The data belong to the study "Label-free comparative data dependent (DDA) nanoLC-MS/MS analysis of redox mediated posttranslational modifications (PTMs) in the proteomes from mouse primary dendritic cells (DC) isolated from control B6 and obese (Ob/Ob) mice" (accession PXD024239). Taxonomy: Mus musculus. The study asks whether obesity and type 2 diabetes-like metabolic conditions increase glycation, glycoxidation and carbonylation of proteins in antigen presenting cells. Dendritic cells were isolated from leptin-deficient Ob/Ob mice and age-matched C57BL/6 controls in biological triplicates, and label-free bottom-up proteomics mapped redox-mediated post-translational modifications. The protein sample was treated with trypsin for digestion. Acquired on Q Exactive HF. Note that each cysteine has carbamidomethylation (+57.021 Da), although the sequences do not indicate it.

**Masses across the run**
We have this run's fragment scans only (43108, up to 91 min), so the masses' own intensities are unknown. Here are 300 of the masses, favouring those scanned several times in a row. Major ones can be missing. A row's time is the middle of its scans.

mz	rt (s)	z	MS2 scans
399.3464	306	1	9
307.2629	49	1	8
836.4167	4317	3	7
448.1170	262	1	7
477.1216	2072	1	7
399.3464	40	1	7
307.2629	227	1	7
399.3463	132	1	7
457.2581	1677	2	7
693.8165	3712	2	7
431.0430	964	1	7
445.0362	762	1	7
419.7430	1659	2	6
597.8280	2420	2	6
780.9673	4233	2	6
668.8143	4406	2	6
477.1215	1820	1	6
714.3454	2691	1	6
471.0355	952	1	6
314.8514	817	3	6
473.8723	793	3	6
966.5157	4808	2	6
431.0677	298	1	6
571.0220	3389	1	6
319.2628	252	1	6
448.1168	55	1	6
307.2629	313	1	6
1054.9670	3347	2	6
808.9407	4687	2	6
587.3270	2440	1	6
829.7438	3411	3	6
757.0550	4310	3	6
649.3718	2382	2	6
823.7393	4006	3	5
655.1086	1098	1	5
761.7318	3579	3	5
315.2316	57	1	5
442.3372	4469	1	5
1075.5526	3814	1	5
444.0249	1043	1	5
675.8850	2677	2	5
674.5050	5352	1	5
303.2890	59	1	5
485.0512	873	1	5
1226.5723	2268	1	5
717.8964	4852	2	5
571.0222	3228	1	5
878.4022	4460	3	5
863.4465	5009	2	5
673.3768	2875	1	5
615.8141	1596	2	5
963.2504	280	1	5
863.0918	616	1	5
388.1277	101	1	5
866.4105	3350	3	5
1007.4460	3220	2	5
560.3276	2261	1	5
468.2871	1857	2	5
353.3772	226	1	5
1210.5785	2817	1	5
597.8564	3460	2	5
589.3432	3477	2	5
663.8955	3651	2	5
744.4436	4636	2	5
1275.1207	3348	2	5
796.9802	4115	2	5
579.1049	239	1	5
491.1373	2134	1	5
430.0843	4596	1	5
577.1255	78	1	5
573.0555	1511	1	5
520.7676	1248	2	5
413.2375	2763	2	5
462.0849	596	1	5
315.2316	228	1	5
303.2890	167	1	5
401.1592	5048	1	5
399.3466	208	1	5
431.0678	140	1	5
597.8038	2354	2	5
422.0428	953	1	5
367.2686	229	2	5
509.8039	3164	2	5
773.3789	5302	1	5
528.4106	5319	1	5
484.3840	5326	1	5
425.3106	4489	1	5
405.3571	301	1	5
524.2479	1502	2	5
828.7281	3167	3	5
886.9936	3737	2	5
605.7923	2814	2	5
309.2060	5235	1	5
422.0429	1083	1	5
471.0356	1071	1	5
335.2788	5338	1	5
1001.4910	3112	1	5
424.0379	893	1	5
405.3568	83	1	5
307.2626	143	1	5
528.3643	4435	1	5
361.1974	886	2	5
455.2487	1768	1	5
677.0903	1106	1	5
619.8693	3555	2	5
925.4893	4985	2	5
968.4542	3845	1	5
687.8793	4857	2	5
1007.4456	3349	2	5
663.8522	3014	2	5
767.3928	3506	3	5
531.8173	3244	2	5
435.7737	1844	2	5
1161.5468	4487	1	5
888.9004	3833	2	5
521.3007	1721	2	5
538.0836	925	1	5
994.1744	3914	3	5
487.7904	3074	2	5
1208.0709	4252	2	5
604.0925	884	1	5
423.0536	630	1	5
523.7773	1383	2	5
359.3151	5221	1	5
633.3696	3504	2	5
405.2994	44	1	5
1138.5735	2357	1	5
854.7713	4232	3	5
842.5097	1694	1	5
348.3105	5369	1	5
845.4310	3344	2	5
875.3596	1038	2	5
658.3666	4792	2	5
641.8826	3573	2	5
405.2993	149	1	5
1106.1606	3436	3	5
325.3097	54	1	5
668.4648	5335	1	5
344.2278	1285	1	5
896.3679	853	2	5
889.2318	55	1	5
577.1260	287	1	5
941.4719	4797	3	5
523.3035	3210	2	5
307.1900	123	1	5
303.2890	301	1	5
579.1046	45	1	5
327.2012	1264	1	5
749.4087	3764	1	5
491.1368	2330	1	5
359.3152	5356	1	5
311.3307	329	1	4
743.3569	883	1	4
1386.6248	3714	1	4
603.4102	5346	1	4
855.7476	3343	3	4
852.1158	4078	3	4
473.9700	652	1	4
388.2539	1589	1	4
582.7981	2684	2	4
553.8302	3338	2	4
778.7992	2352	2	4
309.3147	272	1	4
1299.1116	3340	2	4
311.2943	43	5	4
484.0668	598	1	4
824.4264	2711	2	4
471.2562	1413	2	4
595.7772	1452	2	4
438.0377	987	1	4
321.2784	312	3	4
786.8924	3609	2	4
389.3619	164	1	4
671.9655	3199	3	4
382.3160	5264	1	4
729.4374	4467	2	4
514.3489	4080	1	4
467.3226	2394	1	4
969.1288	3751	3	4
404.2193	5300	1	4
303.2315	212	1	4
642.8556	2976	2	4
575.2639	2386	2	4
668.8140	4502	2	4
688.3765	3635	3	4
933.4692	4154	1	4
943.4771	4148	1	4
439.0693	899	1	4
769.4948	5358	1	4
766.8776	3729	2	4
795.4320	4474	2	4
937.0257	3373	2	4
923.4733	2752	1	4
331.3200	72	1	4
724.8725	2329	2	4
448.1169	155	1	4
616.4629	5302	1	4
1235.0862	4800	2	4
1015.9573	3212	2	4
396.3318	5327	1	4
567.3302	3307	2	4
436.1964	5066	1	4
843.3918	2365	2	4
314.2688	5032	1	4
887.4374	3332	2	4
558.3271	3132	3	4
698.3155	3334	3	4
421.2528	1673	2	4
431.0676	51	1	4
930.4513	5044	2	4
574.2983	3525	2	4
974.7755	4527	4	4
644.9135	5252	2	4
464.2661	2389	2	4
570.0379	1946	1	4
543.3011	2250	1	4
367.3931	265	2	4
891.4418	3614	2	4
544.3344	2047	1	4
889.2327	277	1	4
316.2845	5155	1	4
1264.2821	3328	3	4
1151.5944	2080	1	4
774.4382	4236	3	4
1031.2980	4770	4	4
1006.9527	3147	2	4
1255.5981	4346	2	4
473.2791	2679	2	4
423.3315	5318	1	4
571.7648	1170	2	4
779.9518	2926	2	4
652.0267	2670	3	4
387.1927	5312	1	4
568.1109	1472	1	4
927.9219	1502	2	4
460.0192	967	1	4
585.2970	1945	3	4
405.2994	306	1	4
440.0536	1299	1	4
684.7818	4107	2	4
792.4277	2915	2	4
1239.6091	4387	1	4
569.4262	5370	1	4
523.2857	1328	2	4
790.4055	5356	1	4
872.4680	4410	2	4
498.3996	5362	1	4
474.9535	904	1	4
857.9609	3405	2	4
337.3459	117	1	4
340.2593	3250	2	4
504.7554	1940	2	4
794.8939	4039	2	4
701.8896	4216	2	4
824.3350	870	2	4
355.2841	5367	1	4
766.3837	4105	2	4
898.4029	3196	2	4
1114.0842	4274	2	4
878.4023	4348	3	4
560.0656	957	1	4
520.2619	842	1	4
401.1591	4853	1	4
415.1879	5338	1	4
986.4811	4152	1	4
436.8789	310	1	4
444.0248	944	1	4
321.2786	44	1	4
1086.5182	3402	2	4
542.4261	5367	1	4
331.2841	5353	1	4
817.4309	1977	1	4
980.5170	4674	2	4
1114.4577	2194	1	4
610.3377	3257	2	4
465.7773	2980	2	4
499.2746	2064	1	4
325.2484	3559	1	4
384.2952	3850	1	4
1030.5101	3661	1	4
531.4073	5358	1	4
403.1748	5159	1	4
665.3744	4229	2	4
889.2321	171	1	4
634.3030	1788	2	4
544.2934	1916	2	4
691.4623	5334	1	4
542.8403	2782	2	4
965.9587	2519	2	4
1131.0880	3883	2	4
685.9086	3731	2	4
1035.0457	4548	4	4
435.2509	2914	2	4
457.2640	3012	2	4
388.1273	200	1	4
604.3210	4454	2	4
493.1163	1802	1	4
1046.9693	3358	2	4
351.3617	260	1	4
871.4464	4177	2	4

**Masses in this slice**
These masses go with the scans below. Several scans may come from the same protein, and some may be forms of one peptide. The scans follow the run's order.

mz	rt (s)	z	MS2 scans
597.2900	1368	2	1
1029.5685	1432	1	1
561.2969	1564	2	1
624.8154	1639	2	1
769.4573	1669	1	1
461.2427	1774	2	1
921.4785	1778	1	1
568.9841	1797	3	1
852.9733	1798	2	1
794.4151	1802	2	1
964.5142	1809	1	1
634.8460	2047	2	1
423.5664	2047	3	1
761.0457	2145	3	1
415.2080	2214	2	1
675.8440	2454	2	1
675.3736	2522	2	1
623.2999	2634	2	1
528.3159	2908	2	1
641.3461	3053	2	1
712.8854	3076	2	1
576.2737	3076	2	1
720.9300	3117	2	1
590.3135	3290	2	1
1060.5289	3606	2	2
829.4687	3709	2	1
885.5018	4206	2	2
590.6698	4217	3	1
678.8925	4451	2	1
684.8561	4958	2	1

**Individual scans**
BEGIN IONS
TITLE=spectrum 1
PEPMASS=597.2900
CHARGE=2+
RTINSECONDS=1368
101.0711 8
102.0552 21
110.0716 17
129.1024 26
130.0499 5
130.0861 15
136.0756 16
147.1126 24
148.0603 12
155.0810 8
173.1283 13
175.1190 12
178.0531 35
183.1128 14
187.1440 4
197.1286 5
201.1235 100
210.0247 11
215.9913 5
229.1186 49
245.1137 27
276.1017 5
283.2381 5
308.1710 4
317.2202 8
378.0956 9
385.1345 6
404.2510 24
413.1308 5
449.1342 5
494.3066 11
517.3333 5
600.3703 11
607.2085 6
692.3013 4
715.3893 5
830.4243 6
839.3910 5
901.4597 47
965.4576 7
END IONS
Assignments: 201.1235 is a2, 229.1186 is b2, 901.4597 is y9-CH4SO, 129.1024 is y1-H2O, 404.2510 is y4, 147.1126 is y1, 102.0552 is imm E, 130.0861 is y1-NH3, 600.3703 is y6-CH4SO, 378.0956 is int(DDM(ox)), 317.2202 is y3, 965.4576 is y9, 830.4243 is y8-CH4SO, 517.3333 is y5, 449.1342 is int(ADDM(ox))
Peptide: VEADDM(ox)ISAVK
Estimated probability: 0.99
Protein: Tyrosine-protein kinase BAZ1B (Baz1b, Q9Z277)

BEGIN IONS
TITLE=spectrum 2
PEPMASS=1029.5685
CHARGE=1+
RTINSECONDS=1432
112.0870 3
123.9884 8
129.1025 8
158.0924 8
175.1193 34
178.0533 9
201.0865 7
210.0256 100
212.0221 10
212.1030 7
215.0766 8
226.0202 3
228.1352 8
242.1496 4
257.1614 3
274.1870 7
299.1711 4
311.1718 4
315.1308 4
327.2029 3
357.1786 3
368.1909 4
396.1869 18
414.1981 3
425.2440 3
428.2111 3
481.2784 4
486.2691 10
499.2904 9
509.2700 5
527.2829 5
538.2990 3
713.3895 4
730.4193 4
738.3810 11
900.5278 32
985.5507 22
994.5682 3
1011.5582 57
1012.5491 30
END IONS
Assignments: 1011.5582 is prec-H2O, 175.1193 is y1, 900.5278 is y9, 1012.5491 is prec-NH3, 396.1869 is b5-H2O, 738.3810 is b8-H2O, 499.2904 is a6, 228.1352 is int(AVG), 274.1870 is y2, 201.0865 is b2, 527.2829 is b6, 509.2700 is b6-H2O, 299.1711 is int(GLQ), 713.3895 is y7-NH3, 242.1496 is int(LQ), 730.4193 is y7, 414.1981 is b5, 112.0870 is imm R-NH3, 357.1786 is b4, 327.2029 is int(VGGL)
Peptide: EAVGGLQTVR
Estimated probability: 0.99
Protein: Antigen peptide transporter 2 (Tap2, P36371)

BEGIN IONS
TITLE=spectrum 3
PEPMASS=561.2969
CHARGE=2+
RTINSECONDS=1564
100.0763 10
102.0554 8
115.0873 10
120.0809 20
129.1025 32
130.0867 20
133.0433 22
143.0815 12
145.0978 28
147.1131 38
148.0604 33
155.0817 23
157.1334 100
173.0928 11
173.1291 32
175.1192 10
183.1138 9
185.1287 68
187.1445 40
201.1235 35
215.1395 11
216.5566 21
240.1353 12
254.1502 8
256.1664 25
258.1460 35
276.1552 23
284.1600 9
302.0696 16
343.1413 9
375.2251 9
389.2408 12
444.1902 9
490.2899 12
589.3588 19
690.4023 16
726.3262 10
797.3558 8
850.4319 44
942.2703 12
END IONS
Assignments: 850.4319 is y7, 147.1131 is y1, 258.1460 is y2-H2O, 129.1025 is y1-H2O, 145.0978 is a2, 276.1552 is y2, 155.0817 is b2-H2O, 133.0433 is imm C(cam), 130.0867 is y1-NH3, 589.3588 is y5, 690.4023 is y6, 389.2408 is y3, 490.2899 is y4, 173.0928 is b2, 254.1502 is b3-H2O, 102.0554 is imm E
Peptide: ATVCTVTLEK
Estimated probability: 0.99
Protein: Pro-interleukin-16 (Il16, O54824)

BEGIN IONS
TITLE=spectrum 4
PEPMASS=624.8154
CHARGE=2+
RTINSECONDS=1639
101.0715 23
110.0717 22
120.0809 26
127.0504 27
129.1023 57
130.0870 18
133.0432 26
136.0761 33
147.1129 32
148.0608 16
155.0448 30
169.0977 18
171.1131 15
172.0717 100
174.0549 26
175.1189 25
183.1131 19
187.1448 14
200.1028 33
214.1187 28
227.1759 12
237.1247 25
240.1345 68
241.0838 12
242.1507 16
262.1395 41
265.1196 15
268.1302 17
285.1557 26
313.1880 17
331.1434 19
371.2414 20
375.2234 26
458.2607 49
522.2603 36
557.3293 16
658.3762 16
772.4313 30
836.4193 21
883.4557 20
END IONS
Assignments: 172.0717 is b2, 129.1023 is y1-H2O, 458.2607 is y4-CH4SO, 262.1395 is y2, 522.2603 is y4, 147.1129 is y1, 155.0448 is b2-NH3, 375.2234 is y3, 285.1557 is b3, 101.0715 is imm Q, 836.4193 is y7, 130.0870 is y1-NH3, 268.1302 is b3-NH3, 557.3293 is y5-CH4SO, 658.3762 is y6-CH4SO
Peptide: GNIQNTVM(ox)LDK
Estimated probability: 0.99
Protein: Signal transducer and activator of transcription 1 (Stat1, P42225)

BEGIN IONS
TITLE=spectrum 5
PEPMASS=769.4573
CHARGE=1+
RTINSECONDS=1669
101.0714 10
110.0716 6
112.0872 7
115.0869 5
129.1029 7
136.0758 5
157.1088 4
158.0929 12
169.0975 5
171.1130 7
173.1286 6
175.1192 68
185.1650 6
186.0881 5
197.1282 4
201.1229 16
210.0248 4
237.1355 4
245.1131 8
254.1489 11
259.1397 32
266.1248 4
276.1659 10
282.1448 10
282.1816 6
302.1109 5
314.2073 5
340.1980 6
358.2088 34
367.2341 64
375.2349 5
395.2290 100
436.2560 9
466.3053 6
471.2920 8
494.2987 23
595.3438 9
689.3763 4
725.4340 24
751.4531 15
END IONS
Assignments: 395.2290 is b4, 175.1192 is y1, 367.2341 is a4, 494.2987 is b5, 201.1229 is int(VT), 751.4531 is prec-H2O, 254.1489 is a3, 282.1448 is b3, 276.1659 is y2, 101.0714 is imm Q, 595.3438 is b6, 471.2920 is y4-NH3, 171.1130 is int(AV), 112.0872 is imm R-NH3, 466.3053 is a5, 173.1286 is int(VT-CO), 375.2349 is y3, 314.2073 is int(IVT), 157.1088 is y1-H2O
Peptide: (pyro)-QAVIVTR
Estimated probability: 0.99
Protein: Pro-interleukin-16 (Il16, O54824)

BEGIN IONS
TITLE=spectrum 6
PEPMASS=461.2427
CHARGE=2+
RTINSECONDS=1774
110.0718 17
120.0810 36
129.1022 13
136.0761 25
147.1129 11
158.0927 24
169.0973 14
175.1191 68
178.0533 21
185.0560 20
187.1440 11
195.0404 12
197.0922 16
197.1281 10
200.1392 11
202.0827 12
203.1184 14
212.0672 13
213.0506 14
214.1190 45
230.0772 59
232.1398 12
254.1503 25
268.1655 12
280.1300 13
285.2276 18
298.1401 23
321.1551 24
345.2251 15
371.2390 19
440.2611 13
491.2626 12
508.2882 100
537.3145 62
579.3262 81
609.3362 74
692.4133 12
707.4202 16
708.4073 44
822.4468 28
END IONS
Assignments: 508.2882 is y4, 579.3262 is y5, 175.1191 is y1, 230.0772 is b2, 136.0761 is imm Y, 158.0927 is y1-NH3, 345.2251 is y3, 213.0506 is b2-NH3, 212.0672 is b2-H2O, 491.2626 is y4-NH3, 692.4133 is y6, 202.0827 is a2
Peptide: DNIAYGLR
Estimated probability: 0.99
Protein: Antigen peptide transporter 2 (Tap2, P36371)

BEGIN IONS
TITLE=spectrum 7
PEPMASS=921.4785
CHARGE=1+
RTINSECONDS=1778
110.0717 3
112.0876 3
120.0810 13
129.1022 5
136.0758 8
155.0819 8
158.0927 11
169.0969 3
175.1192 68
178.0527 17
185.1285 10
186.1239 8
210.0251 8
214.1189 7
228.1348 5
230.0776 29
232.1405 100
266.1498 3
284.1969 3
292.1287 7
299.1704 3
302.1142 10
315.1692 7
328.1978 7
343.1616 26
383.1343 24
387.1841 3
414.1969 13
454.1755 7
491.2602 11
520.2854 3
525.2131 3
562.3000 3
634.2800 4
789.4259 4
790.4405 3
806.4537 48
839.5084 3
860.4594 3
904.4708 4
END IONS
Assignments: 175.1192 is y1, 806.4537 is y7, 230.0776 is b2, 343.1616 is b3, 414.1969 is b4, 491.2602 is y4-NH3, 185.1285 is int(IA), 136.0758 is imm Y, 292.1287 is int(AYG), 315.1692 is a3, 228.1348 is int(NI), 789.4259 is y7-NH3, 634.2800 is b6, 562.3000 is y5-NH3, 299.1704 is int(NIA), 112.0876 is imm R-NH3
Peptide: DNIAYGLR
Estimated probability: 0.99
Protein: Antigen peptide transporter 2 (Tap2, P36371)

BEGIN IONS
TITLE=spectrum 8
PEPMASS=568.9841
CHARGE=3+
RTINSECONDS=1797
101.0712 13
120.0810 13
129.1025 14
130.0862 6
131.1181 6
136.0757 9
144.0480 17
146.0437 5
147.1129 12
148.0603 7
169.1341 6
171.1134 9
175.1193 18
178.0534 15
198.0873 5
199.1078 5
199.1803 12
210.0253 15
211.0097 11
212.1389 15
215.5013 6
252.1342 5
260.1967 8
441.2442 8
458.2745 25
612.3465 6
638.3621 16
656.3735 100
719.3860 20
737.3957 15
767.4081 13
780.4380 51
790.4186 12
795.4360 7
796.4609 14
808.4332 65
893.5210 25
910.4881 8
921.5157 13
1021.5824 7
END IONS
Assignments: 656.3735 is y6, 808.4332 is b8, 780.4380 is a8, 893.5210 is a9, 458.2745 is y4, 719.3860 is b7-H2O, 175.1193 is y1, 638.3621 is y6-H2O, 737.3957 is b7, 921.5157 is b9, 101.0712 is imm Q, 767.4081 is y7-NH3, 790.4186 is b8-H2O, 171.1134 is int(VA), 441.2442 is y4-NH3, 199.1078 is int(PT)
Peptide: RPPEVASAIQPTPVSR
Estimated probability: 0.90
Protein: Pro-interleukin-16 (Il16, O54824)

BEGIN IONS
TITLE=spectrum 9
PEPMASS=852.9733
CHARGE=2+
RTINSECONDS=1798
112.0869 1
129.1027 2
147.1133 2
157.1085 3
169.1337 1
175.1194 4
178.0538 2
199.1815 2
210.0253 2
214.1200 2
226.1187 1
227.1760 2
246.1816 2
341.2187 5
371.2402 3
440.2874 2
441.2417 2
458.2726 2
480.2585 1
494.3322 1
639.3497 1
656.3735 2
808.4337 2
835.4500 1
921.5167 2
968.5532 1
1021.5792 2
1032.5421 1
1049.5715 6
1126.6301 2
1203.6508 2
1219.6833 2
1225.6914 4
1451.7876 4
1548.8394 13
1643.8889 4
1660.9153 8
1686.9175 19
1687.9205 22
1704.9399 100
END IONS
The same neutral mass as scan 8, at another charge and at about the same time. Shared peaks include scan 8's b8, b9, y1, y4 and y6.
Assignments: 1704.9399 is prec, 1548.8394 is y15, 1049.5715 is b10, 1451.7876 is y14, 175.1194 is y1, 1225.6914 is y12, 157.1085 is y1-H2O, 1126.6301 is y11, 808.4337 is b8, 441.2417 is y4-NH3, 656.3735 is y6, 921.5167 is b9, 458.2726 is y4, 1021.5792 is a10, 480.2585 is b4, 112.0869 is imm R-NH3, 639.3497 is y6-NH3, 1032.5421 is b10-NH3, 968.5532 is y9
Peptide: RPPEVASAIQPTPVSR
Estimated probability: 0.99
Protein: Pro-interleukin-16 (Il16, O54824)

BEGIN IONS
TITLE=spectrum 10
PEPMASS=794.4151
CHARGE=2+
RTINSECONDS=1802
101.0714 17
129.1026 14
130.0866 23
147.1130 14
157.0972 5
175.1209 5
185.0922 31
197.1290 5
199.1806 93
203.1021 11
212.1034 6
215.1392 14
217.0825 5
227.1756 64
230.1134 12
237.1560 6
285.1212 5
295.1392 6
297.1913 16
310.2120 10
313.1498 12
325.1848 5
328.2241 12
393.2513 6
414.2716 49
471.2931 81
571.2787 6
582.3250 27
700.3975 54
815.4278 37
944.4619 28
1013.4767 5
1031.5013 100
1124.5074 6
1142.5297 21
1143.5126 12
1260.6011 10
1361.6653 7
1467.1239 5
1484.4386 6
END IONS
Assignments: 1031.5013 is y10, 199.1806 is a2, 471.2931 is y5, 227.1756 is b2, 700.3975 is y7, 414.2716 is y4, 815.4278 is y8, 185.0922 is int(TT-H2O), 944.4619 is y9, 582.3250 is y6-NH3, 130.0866 is y1-NH3, 1142.5297 is y11-NH3, 101.0714 is imm Q, 147.1130 is y1, 129.1026 is y1-H2O, 215.1392 is int(LT), 230.1134 is int(TQ), 328.2241 is b3, 203.1021 is int(TT), 310.2120 is b3-H2O, 1260.6011 is y12, 1361.6653 is y13, 571.2787 is y11-H2O^2, 212.1034 is int(GPG), 325.1848 is int(GPGL), 217.0825 is int(SE), 197.1290 is int(LT-H2O)
Peptide: LLTTQSEDTQGPGLK
Estimated probability: 0.99
Protein: Pro-interleukin-16 (Il16, O54824)

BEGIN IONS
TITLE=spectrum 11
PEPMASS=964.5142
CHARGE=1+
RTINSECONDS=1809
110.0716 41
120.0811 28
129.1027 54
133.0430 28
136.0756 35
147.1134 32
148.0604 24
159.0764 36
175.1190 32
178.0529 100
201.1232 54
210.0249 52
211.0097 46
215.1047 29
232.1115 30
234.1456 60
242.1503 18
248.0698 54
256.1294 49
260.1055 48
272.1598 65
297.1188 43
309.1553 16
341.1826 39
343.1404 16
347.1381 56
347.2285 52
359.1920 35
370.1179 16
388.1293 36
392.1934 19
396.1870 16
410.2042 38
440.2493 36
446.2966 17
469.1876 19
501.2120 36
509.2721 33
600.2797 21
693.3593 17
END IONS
Assignments: 272.1598 is b3, 234.1456 is y2, 347.1381 is int(SCV), 129.1027 is y1-H2O, 347.2285 is y3, 341.1826 is b4-H2O, 159.0764 is b2, 501.2120 is b5-H2O, 359.1920 is b4, 147.1134 is y1, 133.0430 is imm C(cam), 600.2797 is b6-H2O, 446.2966 is y4, 693.3593 is y6
Peptide: SALSCVISK
Estimated probability: 0.99
Protein: Tyrosine-protein kinase BAZ1B (Baz1b, Q9Z277)

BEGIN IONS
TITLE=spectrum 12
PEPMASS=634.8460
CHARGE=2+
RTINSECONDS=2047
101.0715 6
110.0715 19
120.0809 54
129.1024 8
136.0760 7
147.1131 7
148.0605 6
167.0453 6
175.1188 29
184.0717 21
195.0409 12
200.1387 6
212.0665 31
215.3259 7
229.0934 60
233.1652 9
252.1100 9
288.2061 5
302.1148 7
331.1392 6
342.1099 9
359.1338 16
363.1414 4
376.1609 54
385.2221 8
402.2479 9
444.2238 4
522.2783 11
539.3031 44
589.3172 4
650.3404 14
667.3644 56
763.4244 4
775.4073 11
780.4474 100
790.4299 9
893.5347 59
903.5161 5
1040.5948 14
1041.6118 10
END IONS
Assignments: 780.4474 is y6, 229.0934 is b2, 893.5347 is y7, 667.3644 is y5, 376.1609 is b3, 120.0809 is imm F, 539.3031 is y4, 212.0665 is b2-NH3, 175.1188 is y1, 110.0715 is imm H, 359.1338 is b3-NH3, 650.3404 is y5-NH3, 1040.5948 is y8, 522.2783 is y4-NH3, 402.2479 is y3, 252.1100 is int(HN), 385.2221 is y3-NH3, 101.0715 is imm Q, 288.2061 is y2, 763.4244 is y6-NH3
Peptide: NNFLLQHNIR
Estimated probability: 0.99
Protein: Signal transducer and activator of transcription 1 (Stat1, P42225)

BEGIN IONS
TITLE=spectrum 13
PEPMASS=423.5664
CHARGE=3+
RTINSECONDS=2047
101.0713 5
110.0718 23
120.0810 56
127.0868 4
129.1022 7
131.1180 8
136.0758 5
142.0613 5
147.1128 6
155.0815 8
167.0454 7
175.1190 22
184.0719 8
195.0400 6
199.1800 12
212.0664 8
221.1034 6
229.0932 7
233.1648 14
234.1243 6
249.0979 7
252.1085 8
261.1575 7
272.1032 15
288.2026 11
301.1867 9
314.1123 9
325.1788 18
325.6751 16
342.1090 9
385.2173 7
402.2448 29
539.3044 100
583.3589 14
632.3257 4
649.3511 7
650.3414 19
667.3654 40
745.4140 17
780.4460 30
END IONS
The same neutral mass as scan 12, at another charge and at about the same time. The peaks in common include scan 12's b2, y1, y2, y3, y4, y5 and y6.
Assignments: 539.3044 is y4, 120.0810 is imm F, 667.3654 is y5, 780.4460 is y6, 402.2448 is y3, 110.0718 is imm H, 175.1190 is y1, 650.3414 is y5-NH3, 325.6751 is y5-NH3^2, 233.1648 is int(FL-CO), 288.2026 is y2, 252.1085 is int(HN), 212.0664 is b2-NH3, 261.1575 is int(FL), 229.0932 is b2, 385.2173 is y3-NH3, 101.0713 is imm Q
Peptide: NNFLLQHNIR
Estimated probability: 0.99
Protein: Signal transducer and activator of transcription 1 (Stat1, P42225)

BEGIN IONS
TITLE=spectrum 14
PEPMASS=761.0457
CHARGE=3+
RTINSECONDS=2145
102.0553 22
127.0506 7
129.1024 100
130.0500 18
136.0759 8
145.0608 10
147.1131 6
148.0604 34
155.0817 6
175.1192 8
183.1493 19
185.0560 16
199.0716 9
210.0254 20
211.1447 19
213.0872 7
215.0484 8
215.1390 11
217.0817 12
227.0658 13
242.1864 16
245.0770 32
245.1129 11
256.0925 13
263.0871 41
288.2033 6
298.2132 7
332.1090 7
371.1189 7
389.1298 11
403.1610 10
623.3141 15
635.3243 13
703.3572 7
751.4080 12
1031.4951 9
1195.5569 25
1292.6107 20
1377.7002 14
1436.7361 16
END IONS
Assignments: 102.0553 is imm E, 623.3141 is b6-NH3, 217.0817 is b2, 199.0716 is b2-H2O, 175.1192 is y1, 703.3572 is b13^2, 288.2033 is y2
Peptide: TDPPKTHVTHHPGSEGDVTLR
Estimated probability: 0.60
Lower-ranked matches: anything else (confidence 0.40)
Protein: H-2 class I histocompatibility antigen, Q10 alpha chain (H2-Q10, P01898), if the peptide is right

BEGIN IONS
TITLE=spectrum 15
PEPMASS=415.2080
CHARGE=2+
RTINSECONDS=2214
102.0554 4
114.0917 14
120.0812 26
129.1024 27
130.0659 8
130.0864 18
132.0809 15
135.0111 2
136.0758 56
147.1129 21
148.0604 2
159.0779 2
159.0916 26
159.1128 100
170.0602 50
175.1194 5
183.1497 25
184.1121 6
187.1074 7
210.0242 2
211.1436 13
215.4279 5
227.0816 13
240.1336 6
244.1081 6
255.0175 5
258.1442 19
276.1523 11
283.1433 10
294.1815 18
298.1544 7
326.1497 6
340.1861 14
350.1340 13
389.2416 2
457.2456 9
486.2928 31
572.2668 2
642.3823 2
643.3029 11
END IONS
Assignments: 159.1128 is a2, 136.0758 is imm Y, 129.1024 is y1-H2O, 120.0812 is imm F, 147.1129 is y1, 258.1442 is b3, 130.0864 is y1-NH3, 294.1815 is y2, 350.1340 is int(ADY), 643.3029 is y5, 457.2456 is y3, 187.1074 is b2, 240.1336 is b3-H2O, 572.2668 is y4
Peptide: SVADYFK
Estimated probability: 0.98
Protein: RNA-binding protein FUS (Fus, P56959)

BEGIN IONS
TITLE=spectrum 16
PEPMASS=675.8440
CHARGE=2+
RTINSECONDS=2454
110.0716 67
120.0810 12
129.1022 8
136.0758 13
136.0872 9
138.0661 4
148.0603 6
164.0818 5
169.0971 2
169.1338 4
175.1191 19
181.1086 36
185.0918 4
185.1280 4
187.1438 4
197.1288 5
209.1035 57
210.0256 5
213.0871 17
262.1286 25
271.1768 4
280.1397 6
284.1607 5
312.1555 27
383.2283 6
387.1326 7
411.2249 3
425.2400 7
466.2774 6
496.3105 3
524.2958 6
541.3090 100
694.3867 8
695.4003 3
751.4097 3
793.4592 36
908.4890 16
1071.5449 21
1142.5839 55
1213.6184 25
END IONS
Assignments: 110.0716 is imm H, 209.1035 is b2, 1142.5839 is y10, 181.1086 is a2, 793.4592 is y7, 262.1286 is b3-H2O, 1213.6184 is y11, 1071.5449 is y9, 175.1191 is y1, 908.4890 is y8, 136.0758 is imm Y, 120.0810 is imm F, 694.3867 is y6, 280.1397 is b3, 271.1768 is y2-NH3
Peptide: HAAYDVSFATIR
Estimated probability: 0.99
Protein: Signal transducer and activator of transcription 1 (Stat1, P42225)

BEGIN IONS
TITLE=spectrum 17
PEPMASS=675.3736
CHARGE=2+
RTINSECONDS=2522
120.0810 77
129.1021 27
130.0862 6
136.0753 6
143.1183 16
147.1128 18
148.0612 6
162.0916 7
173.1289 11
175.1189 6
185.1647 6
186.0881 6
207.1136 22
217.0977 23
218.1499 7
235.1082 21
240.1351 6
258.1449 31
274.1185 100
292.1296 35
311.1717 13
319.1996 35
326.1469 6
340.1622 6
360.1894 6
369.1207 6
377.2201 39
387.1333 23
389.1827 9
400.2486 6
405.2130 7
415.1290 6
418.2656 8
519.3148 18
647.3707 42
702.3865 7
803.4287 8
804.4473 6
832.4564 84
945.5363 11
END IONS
Assignments: 274.1185 is b3-H2O, 832.4564 is y9, 120.0810 is imm F, 647.3707 is y7, 377.2201 is a4, 319.1996 is y3, 292.1296 is b3, 258.1449 is int(SGL), 129.1021 is y1-H2O, 217.0977 is b2-H2O, 207.1136 is a2, 235.1082 is b2, 519.3148 is y5, 147.1128 is y1, 945.5363 is y10, 418.2656 is y4, 218.1499 is y2, 405.2130 is b4, 240.1351 is int(SGL-H2O), 130.0862 is y1-NH3, 186.0881 is int(GQ)
Peptide: FSGLLGQGATVTAK
Estimated probability: 0.99
Protein: Pro-interleukin-16 (Il16, O54824)

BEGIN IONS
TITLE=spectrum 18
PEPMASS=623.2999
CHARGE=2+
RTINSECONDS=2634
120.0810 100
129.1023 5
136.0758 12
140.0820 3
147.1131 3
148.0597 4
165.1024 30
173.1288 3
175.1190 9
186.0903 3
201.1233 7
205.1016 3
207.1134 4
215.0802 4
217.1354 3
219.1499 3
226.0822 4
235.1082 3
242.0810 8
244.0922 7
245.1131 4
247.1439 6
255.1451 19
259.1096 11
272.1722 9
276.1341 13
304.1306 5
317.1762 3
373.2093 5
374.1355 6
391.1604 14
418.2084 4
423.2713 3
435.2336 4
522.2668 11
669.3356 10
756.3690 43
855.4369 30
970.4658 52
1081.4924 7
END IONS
Assignments: 120.0810 is imm F, 970.4658 is y8, 756.3690 is y6, 855.4369 is y7, 255.1451 is y2-NH3, 391.1604 is b3, 276.1341 is b2, 136.0758 is imm Y, 522.2668 is y4, 259.1096 is b2-NH3, 669.3356 is y5, 272.1722 is y2, 175.1190 is y1, 244.0922 is int(QD), 1081.4924 is y9-NH3, 374.1355 is b3-NH3, 418.2084 is y3-NH3, 435.2336 is y3, 207.1134 is int(SF-CO), 235.1082 is int(SF)
Peptide: FQDVSFSYPR
Estimated probability: 0.99
Protein: Antigen peptide transporter 2 (Tap2, P36371)

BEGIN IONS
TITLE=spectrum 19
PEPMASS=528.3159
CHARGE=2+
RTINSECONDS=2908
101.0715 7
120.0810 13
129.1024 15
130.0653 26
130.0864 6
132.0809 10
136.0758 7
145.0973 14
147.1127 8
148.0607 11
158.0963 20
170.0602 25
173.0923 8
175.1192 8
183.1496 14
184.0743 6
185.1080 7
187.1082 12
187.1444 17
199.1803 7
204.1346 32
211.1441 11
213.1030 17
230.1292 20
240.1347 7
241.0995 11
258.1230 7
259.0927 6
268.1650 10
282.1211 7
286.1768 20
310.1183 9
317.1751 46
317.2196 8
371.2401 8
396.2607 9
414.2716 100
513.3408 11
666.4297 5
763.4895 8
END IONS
Assignments: 414.2716 is y4, 204.1346 is y2, 230.1292 is a2, 286.1768 is int(SVV), 129.1024 is y1-H2O, 187.1082 is y2-NH3, 513.3408 is y5, 268.1650 is int(PLG), 396.2607 is y4-H2O, 317.2196 is y3, 147.1127 is y1, 258.1230 is b2, 130.0864 is y1-NH3
Peptide: WASVVVPLGK
Estimated probability: 0.99
Protein: H-2 class I histocompatibility antigen, Q10 alpha chain (H2-Q10, P01898) (or a close relative)

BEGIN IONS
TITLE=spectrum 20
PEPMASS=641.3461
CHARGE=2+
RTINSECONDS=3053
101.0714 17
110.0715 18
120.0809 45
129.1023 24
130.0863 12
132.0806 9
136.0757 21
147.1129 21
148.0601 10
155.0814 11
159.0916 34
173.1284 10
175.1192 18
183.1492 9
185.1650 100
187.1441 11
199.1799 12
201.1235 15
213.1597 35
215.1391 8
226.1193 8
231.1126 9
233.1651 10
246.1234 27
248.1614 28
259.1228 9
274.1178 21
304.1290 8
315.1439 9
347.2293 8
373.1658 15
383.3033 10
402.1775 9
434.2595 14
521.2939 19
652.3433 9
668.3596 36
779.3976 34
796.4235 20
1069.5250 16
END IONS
Assignments: 185.1650 is a2, 120.0809 is imm F, 668.3596 is y6, 213.1597 is b2, 779.3976 is y7-NH3, 159.0916 is imm W, 248.1614 is y2, 246.1234 is int(SW-CO), 129.1023 is y1-H2O, 147.1129 is y1, 274.1178 is int(SW), 796.4235 is y7, 521.2939 is y5, 101.0714 is imm Q, 1069.5250 is y9, 201.1235 is int(LS), 434.2595 is y4, 130.0863 is y1-NH3, 173.1284 is int(LS-CO), 315.1439 is int(WQ), 402.1775 is int(SWQ), 347.2293 is y3
Peptide: VLSWQFSSVTK
Estimated probability: 0.99
Protein: Signal transducer and activator of transcription 1 (Stat1, P42225)

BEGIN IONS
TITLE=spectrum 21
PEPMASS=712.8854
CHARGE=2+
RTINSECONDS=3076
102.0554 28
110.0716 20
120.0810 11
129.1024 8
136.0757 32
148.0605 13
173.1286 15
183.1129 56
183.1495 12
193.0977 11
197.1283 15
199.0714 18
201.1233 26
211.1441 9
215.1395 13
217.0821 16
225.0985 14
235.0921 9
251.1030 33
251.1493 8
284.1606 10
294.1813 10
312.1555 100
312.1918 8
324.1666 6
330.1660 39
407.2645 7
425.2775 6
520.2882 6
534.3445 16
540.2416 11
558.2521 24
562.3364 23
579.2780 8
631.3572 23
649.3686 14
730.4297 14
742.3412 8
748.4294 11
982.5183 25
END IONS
Assignments: 312.1555 is b3-H2O, 183.1129 is b2-H2O, 330.1660 is b3, 102.0554 is imm E, 201.1233 is b2, 982.5183 is y9, 558.2521 is y5, 562.3364 is int(PLTLH), 110.0716 is imm H, 217.0821 is y2-H2O, 197.1283 is int(LT-H2O), 173.1286 is a2, 225.0985 is int(HS), 649.3686 is int(PLTLHS), 148.0605 is y1, 215.1395 is int(LT), 183.1495 is int(IP-CO), 540.2416 is y5-H2O, 294.1813 is int(PLT-H2O), 211.1441 is int(IP), 235.0921 is y2, 251.1493 is int(LH), 312.1918 is int(PLT), 324.1666 is int(HSV), 425.2775 is int(IPLT)
Peptide: LSEIPLTLHSVSE
Estimated probability: 0.99
Protein: Tyrosine-protein kinase BAZ1B (Baz1b, Q9Z277)

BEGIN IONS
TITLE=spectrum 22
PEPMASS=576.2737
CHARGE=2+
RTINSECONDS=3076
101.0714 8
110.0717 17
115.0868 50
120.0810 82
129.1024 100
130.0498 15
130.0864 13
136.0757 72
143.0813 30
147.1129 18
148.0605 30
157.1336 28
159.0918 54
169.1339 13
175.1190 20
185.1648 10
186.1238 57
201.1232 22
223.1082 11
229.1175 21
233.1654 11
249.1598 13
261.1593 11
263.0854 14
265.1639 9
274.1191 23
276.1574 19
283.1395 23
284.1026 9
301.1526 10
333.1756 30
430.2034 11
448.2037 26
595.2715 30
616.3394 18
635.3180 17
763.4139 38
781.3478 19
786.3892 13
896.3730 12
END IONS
Assignments: 120.0810 is imm F, 159.0918 is imm W, 115.0868 is a2, 148.0605 is y1, 333.1756 is y3, 143.0813 is b2, 595.2715 is y5, 448.2037 is y4, 781.3478 is y6, 276.1574 is y2, 130.0498 is y1-H2O, 896.3730 is y7, 301.1526 is int(DGK)
Peptide: AAIDWFDGKE
Estimated probability: 0.99
Protein: RNA-binding protein FUS (Fus, P56959)

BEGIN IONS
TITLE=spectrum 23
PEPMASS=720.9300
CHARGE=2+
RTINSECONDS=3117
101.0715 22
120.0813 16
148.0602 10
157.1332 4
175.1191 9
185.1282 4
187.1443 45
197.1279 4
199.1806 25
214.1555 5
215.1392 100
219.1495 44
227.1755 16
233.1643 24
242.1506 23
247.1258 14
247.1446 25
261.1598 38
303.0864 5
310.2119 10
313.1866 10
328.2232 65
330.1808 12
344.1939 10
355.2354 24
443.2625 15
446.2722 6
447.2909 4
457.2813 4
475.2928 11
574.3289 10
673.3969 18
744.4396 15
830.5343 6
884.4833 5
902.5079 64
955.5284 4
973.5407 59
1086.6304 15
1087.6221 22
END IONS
Assignments: 902.5079 is y9, 973.5407 is y10, 199.1806 is a2, 355.2354 is b3, 242.1506 is int(LAG), 101.0715 is imm Q, 673.3969 is y6, 227.1755 is b2, 744.4396 is y7, 1086.6304 is y11, 313.1866 is int(QLA), 574.3289 is y5, 175.1191 is y1, 446.2722 is y4, 884.4833 is y9-H2O, 955.5284 is y10-H2O
Peptide: ILQLAGTAVQGLTR
Estimated probability: 0.99
Protein: Pro-interleukin-16 (Il16, O54824)

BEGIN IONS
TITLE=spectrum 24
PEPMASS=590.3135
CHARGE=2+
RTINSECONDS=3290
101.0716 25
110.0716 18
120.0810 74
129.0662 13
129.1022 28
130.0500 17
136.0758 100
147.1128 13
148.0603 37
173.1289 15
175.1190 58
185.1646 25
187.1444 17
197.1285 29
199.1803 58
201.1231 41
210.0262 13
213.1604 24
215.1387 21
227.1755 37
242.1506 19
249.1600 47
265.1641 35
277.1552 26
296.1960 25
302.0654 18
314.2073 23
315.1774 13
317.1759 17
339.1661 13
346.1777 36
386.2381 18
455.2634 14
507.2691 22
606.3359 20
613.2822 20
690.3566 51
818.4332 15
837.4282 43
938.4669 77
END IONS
Assignments: 938.4669 is y7, 120.0810 is imm F, 175.1190 is y1, 690.3566 is y5, 837.4282 is y6, 101.0716 is a2, 242.1506 is b3, 129.0662 is b2
Peptide: GAITFTWVER
Estimated probability: 0.99
Protein: Signal transducer and activator of transcription 1 (Stat1, P42225)

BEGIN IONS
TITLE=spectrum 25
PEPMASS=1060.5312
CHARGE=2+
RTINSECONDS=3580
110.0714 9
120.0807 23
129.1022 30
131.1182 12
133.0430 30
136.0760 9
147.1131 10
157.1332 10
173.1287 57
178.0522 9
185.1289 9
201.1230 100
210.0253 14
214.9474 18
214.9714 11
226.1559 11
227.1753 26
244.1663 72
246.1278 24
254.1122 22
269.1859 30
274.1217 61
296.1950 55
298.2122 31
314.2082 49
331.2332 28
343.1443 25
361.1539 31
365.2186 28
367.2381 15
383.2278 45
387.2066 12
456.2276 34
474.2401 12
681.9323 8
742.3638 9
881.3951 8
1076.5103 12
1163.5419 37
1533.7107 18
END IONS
Assignments: 201.1230 is b2, 244.1663 is y2, 274.1217 is int(LC), 173.1287 is a2, 296.1950 is b3-H2O, 314.2082 is b3, 1163.5419 is y10, 456.2276 is b4-H2O, 133.0430 is imm C(cam), 129.1022 is y1-H2O, 227.1753 is int(LL), 246.1278 is int(LC-CO), 1533.7107 is y14, 1076.5103 is y9, 474.2401 is b4, 387.2066 is int(LLC), 226.1559 is y2-H2O, 147.1131 is y1
Peptide: SLLCLPSSVSCGQITCIPK
Estimated probability: 0.90
Protein: Pro-interleukin-16 (Il16, O54824)

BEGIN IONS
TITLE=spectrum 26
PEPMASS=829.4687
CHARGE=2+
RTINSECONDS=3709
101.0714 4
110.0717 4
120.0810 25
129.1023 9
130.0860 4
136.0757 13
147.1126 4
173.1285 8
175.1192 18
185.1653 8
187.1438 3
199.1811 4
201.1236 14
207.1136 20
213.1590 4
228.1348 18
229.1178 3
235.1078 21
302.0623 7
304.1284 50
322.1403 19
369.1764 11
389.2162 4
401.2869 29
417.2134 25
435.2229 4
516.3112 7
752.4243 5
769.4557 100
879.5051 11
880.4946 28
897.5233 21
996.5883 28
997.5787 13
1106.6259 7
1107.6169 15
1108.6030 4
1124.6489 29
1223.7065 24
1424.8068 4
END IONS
Assignments: 769.4557 is y7, 304.1284 is b3-H2O, 1124.6489 is y10, 401.2869 is y3, 880.4946 is y8-NH3, 996.5883 is y9, 417.2134 is b4-H2O, 120.0810 is imm F, 1223.7065 is y11, 235.1078 is b2, 897.5233 is y8, 207.1136 is a2, 322.1403 is b3, 175.1192 is y1, 228.1348 is int(VQ), 1107.6169 is y10-NH3, 201.1236 is int(SL), 879.5051 is y8-H2O, 369.1764 is int(PGVD), 173.1285 is int(SL-CO), 185.1653 is int(LV-CO), 516.3112 is y4, 1106.6259 is y10-H2O, 752.4243 is y7-NH3, 213.1590 is int(LV), 101.0714 is imm Q, 435.2229 is b4, 229.1178 is int(DI)
Peptide: SFSLVQVQPGVDIIR
Estimated probability: 0.99
Protein: Large proline-rich protein BAG6 (Bag6, Q9Z1R2)

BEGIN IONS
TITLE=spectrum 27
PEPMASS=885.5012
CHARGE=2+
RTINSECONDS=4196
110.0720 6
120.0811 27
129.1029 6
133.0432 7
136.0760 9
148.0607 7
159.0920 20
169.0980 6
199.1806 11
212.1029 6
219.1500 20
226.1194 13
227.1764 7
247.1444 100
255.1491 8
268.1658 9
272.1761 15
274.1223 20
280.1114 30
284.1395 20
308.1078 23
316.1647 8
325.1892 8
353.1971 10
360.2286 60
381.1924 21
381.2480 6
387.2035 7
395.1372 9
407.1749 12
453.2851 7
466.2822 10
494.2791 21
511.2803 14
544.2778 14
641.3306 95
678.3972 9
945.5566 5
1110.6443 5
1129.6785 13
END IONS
Assignments: 641.3306 is y5, 494.2791 is int(PPWL), 381.1924 is int(PPW), 159.0920 is imm W, 544.2778 is y4, 1129.6785 is b11, 268.1658 is int(PGI), 678.3972 is b6, 325.1892 is int(PNL), 148.0607 is y1, 453.2851 is b4, 945.5566 is b9
Peptide: KPNLPQPGILAPPWLE
Estimated probability: 0.90
Protein: Antigen peptide transporter 2 (Tap2, P36371)

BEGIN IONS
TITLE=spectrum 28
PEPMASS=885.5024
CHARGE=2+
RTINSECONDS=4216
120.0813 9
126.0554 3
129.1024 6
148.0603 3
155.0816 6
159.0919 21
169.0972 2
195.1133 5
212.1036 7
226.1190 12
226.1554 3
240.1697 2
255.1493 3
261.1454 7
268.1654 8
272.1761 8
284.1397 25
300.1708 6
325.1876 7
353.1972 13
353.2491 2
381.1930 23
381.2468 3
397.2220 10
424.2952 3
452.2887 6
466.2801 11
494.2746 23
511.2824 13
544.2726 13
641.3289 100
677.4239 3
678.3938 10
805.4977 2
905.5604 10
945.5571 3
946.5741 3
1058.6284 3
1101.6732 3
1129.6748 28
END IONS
The same precursor as scan 27 and at about the same time. Recurring here: scan 27's b6, b9, b11, y1, y4 and y5.
Assignments: 641.3289 is y5, 1129.6748 is b11, 284.1397 is int(PW), 381.1930 is int(PPW), 494.2746 is int(PPWL), 159.0919 is imm W, 544.2726 is y4, 226.1190 is int(PQ), 397.2220 is int(PWL), 678.3938 is b6, 272.1761 is int(WL-CO), 268.1654 is int(PGI), 325.1876 is int(PNL), 261.1454 is y2, 212.1036 is int(PN), 155.0816 is int(PG), 300.1708 is int(WL), 452.2887 is int(PGILA), 195.1133 is int(PP), 381.2468 is int(PGIL), 226.1554 is b2, 1101.6732 is a11, 1058.6284 is b10, 945.5571 is b9, 148.0603 is y1, 169.0972 is int(AP)
Peptide: KPNLPQPGILAPPWLE
Estimated probability: 0.99
Protein: Antigen peptide transporter 2 (Tap2, P36371)

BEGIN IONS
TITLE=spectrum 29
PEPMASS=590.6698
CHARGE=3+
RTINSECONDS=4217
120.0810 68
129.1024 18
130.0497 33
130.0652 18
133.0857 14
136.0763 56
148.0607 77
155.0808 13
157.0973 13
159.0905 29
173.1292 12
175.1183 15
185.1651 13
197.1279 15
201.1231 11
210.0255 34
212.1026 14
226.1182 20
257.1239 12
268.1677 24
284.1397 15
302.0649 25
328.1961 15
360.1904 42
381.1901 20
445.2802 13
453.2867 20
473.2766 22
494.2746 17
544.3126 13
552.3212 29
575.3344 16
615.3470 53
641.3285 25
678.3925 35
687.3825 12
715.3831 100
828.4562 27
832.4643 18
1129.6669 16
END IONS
The same neutral mass as scan 27, at another charge and at about the same time. Recurring here: that scan's b4, b6, b11, y1 and y5.
Assignments: 148.0607 is y1, 678.3925 is b6, 130.0497 is y1-H2O, 159.0905 is imm W, 641.3285 is y5, 268.1677 is int(PGI), 473.2766 is b9^2, 453.2867 is b4, 381.1901 is int(PPW), 832.4643 is b8, 494.2746 is int(PPWL), 1129.6669 is b11
Peptide: KPNLPQPGILAPPWLE
Estimated probability: 0.90
Protein: Antigen peptide transporter 2 (Tap2, P36371)

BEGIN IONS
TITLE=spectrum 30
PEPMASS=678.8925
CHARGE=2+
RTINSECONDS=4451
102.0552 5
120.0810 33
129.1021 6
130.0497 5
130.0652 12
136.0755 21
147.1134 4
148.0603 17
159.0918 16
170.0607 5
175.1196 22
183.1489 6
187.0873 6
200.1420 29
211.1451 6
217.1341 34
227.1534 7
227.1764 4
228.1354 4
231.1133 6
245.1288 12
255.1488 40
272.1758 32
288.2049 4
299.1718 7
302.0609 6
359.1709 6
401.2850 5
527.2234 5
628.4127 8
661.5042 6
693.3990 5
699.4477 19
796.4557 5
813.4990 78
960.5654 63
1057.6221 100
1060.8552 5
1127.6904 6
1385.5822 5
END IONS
Assignments: 1057.6221 is y9, 813.4990 is y7, 960.5654 is y8, 217.1341 is int(PF-CO), 120.0810 is imm F, 272.1758 is a2, 200.1420 is int(NI-CO), 175.1196 is y1, 699.4477 is y6, 159.0918 is imm W, 245.1288 is int(PF), 628.4127 is y5, 299.1718 is int(ANI), 359.1709 is int(PFN), 211.1451 is int(LP), 183.1489 is int(LP-CO), 401.2850 is y3, 796.4557 is y7-NH3, 227.1764 is int(IL), 288.2049 is y2, 228.1354 is int(NI)
Peptide: WLPFNANILLR
Estimated probability: 0.99
Protein: Antigen peptide transporter 2 (Tap2, P36371)

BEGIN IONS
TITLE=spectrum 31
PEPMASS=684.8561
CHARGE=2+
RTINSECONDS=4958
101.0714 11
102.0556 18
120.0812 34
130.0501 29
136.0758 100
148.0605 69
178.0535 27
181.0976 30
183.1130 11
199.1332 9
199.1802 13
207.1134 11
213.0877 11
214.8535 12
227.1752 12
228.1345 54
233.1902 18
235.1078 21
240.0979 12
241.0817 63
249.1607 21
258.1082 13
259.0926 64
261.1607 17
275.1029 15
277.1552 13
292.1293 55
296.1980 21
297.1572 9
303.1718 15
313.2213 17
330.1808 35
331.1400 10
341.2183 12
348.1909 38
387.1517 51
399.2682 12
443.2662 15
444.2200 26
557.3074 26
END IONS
Assignments: 136.0758 is imm Y, 148.0605 is y1, 259.0926 is y2-H2O, 292.1293 is int(YQ), 228.1345 is b3, 387.1517 is y3-H2O, 348.1909 is int(LSF), 330.1808 is int(LSF-H2O), 120.0812 is imm F, 130.0501 is y1-H2O, 557.3074 is b6-H2O, 235.1078 is int(SF), 249.1607 is int(LY-CO), 102.0556 is imm E, 313.2213 is a4, 261.1607 is int(FL), 258.1082 is int(QE), 277.1552 is int(LY), 199.1802 is int(LL-CO), 227.1752 is int(LL), 240.0979 is int(QE-H2O), 341.2183 is b4, 207.1134 is int(SF-CO), 101.0714 is imm Q
Peptide: GGLLSFLLYQEE
Estimated probability: 0.65
Lower-ranked matches: anything else (confidence 0.35)
Protein: Antigen peptide transporter 2 (Tap2, P36371), if the peptide is right

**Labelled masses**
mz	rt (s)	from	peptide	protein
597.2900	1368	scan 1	VEADDM(ox)ISAVK	Baz1b
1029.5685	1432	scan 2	EAVGGLQTVR	Tap2
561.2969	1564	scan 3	ATVCTVTLEK	Il16
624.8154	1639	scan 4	GNIQNTVM(ox)LDK	Stat1
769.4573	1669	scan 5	(pyro)-QAVIVTR	Il16
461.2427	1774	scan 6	DNIAYGLR	Tap2
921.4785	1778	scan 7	DNIAYGLR	Tap2
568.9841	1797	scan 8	RPPEVASAIQPTPVSR	Il16
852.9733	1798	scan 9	RPPEVASAIQPTPVSR	Il16
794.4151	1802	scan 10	LLTTQSEDTQGPGLK	Il16
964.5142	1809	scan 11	SALSCVISK	Baz1b
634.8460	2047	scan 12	NNFLLQHNIR	Stat1
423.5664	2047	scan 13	NNFLLQHNIR	Stat1
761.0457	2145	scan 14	TDPPKTHVTHHPGSEGDVTLR (uncertain)	H2-Q10, if the peptide is right
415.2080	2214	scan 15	SVADYFK	Fus
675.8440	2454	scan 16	HAAYDVSFATIR	Stat1
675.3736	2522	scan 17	FSGLLGQGATVTAK	Il16
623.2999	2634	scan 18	FQDVSFSYPR	Tap2
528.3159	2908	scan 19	WASVVVPLGK	H2-Q10 (or a close relative)
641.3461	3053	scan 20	VLSWQFSSVTK	Stat1
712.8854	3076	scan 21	LSEIPLTLHSVSE	Baz1b
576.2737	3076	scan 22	AAIDWFDGKE	Fus
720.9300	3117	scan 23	ILQLAGTAVQGLTR	Il16
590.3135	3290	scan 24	GAITFTWVER	Stat1
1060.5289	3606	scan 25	SLLCLPSSVSCGQITCIPK	Il16
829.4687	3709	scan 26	SFSLVQVQPGVDIIR	Bag6
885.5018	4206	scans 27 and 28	KPNLPQPGILAPPWLE	Tap2
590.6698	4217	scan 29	KPNLPQPGILAPPWLE	Tap2
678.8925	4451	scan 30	WLPFNANILLR	Tap2
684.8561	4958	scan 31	GGLLSFLLYQEE (uncertain)	Tap2, if the peptide is right

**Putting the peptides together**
- Scans 1, 11 and 21: 3 peptides of Tyrosine-protein kinase BAZ1B (Baz1b, Q9Z277). These scans cover residues 494-502, 679-691 and 834-844 of its 1479 residues.
- Scans 2, 6, 7, 18, 27, 28, 29 and 30: 5 peptides of Antigen peptide transporter 2 (Tap2, P36371). These scans cover residues 262-272, 333-342, 449-464, 469-478 and 561-568 of its 702 residues. Scan 31 may belong here too.
- Scans 3, 5, 8, 9, 10, 17, 23 and 25: 7 peptides of Pro-interleukin-16 (Il16, O54824). These scans cover residues 805-820, 877-890, 937-951, 994-1012, 1183-1189, 1222-1231 and 1274-1287 of its 1322 residues.
- Scans 4, 12, 13, 16, 20 and 24: 5 peptides of Signal transducer and activator of transcription 1 (Stat1, P42225). These scans cover residues 45-56, 75-84, 128-138, 501-511 and 610-619 of its 749 residues.
- Scans 15 and 22: 2 peptides of RNA-binding protein FUS (Fus, P56959). These scans cover residues 293-299 and 342-351 of its 518 residues.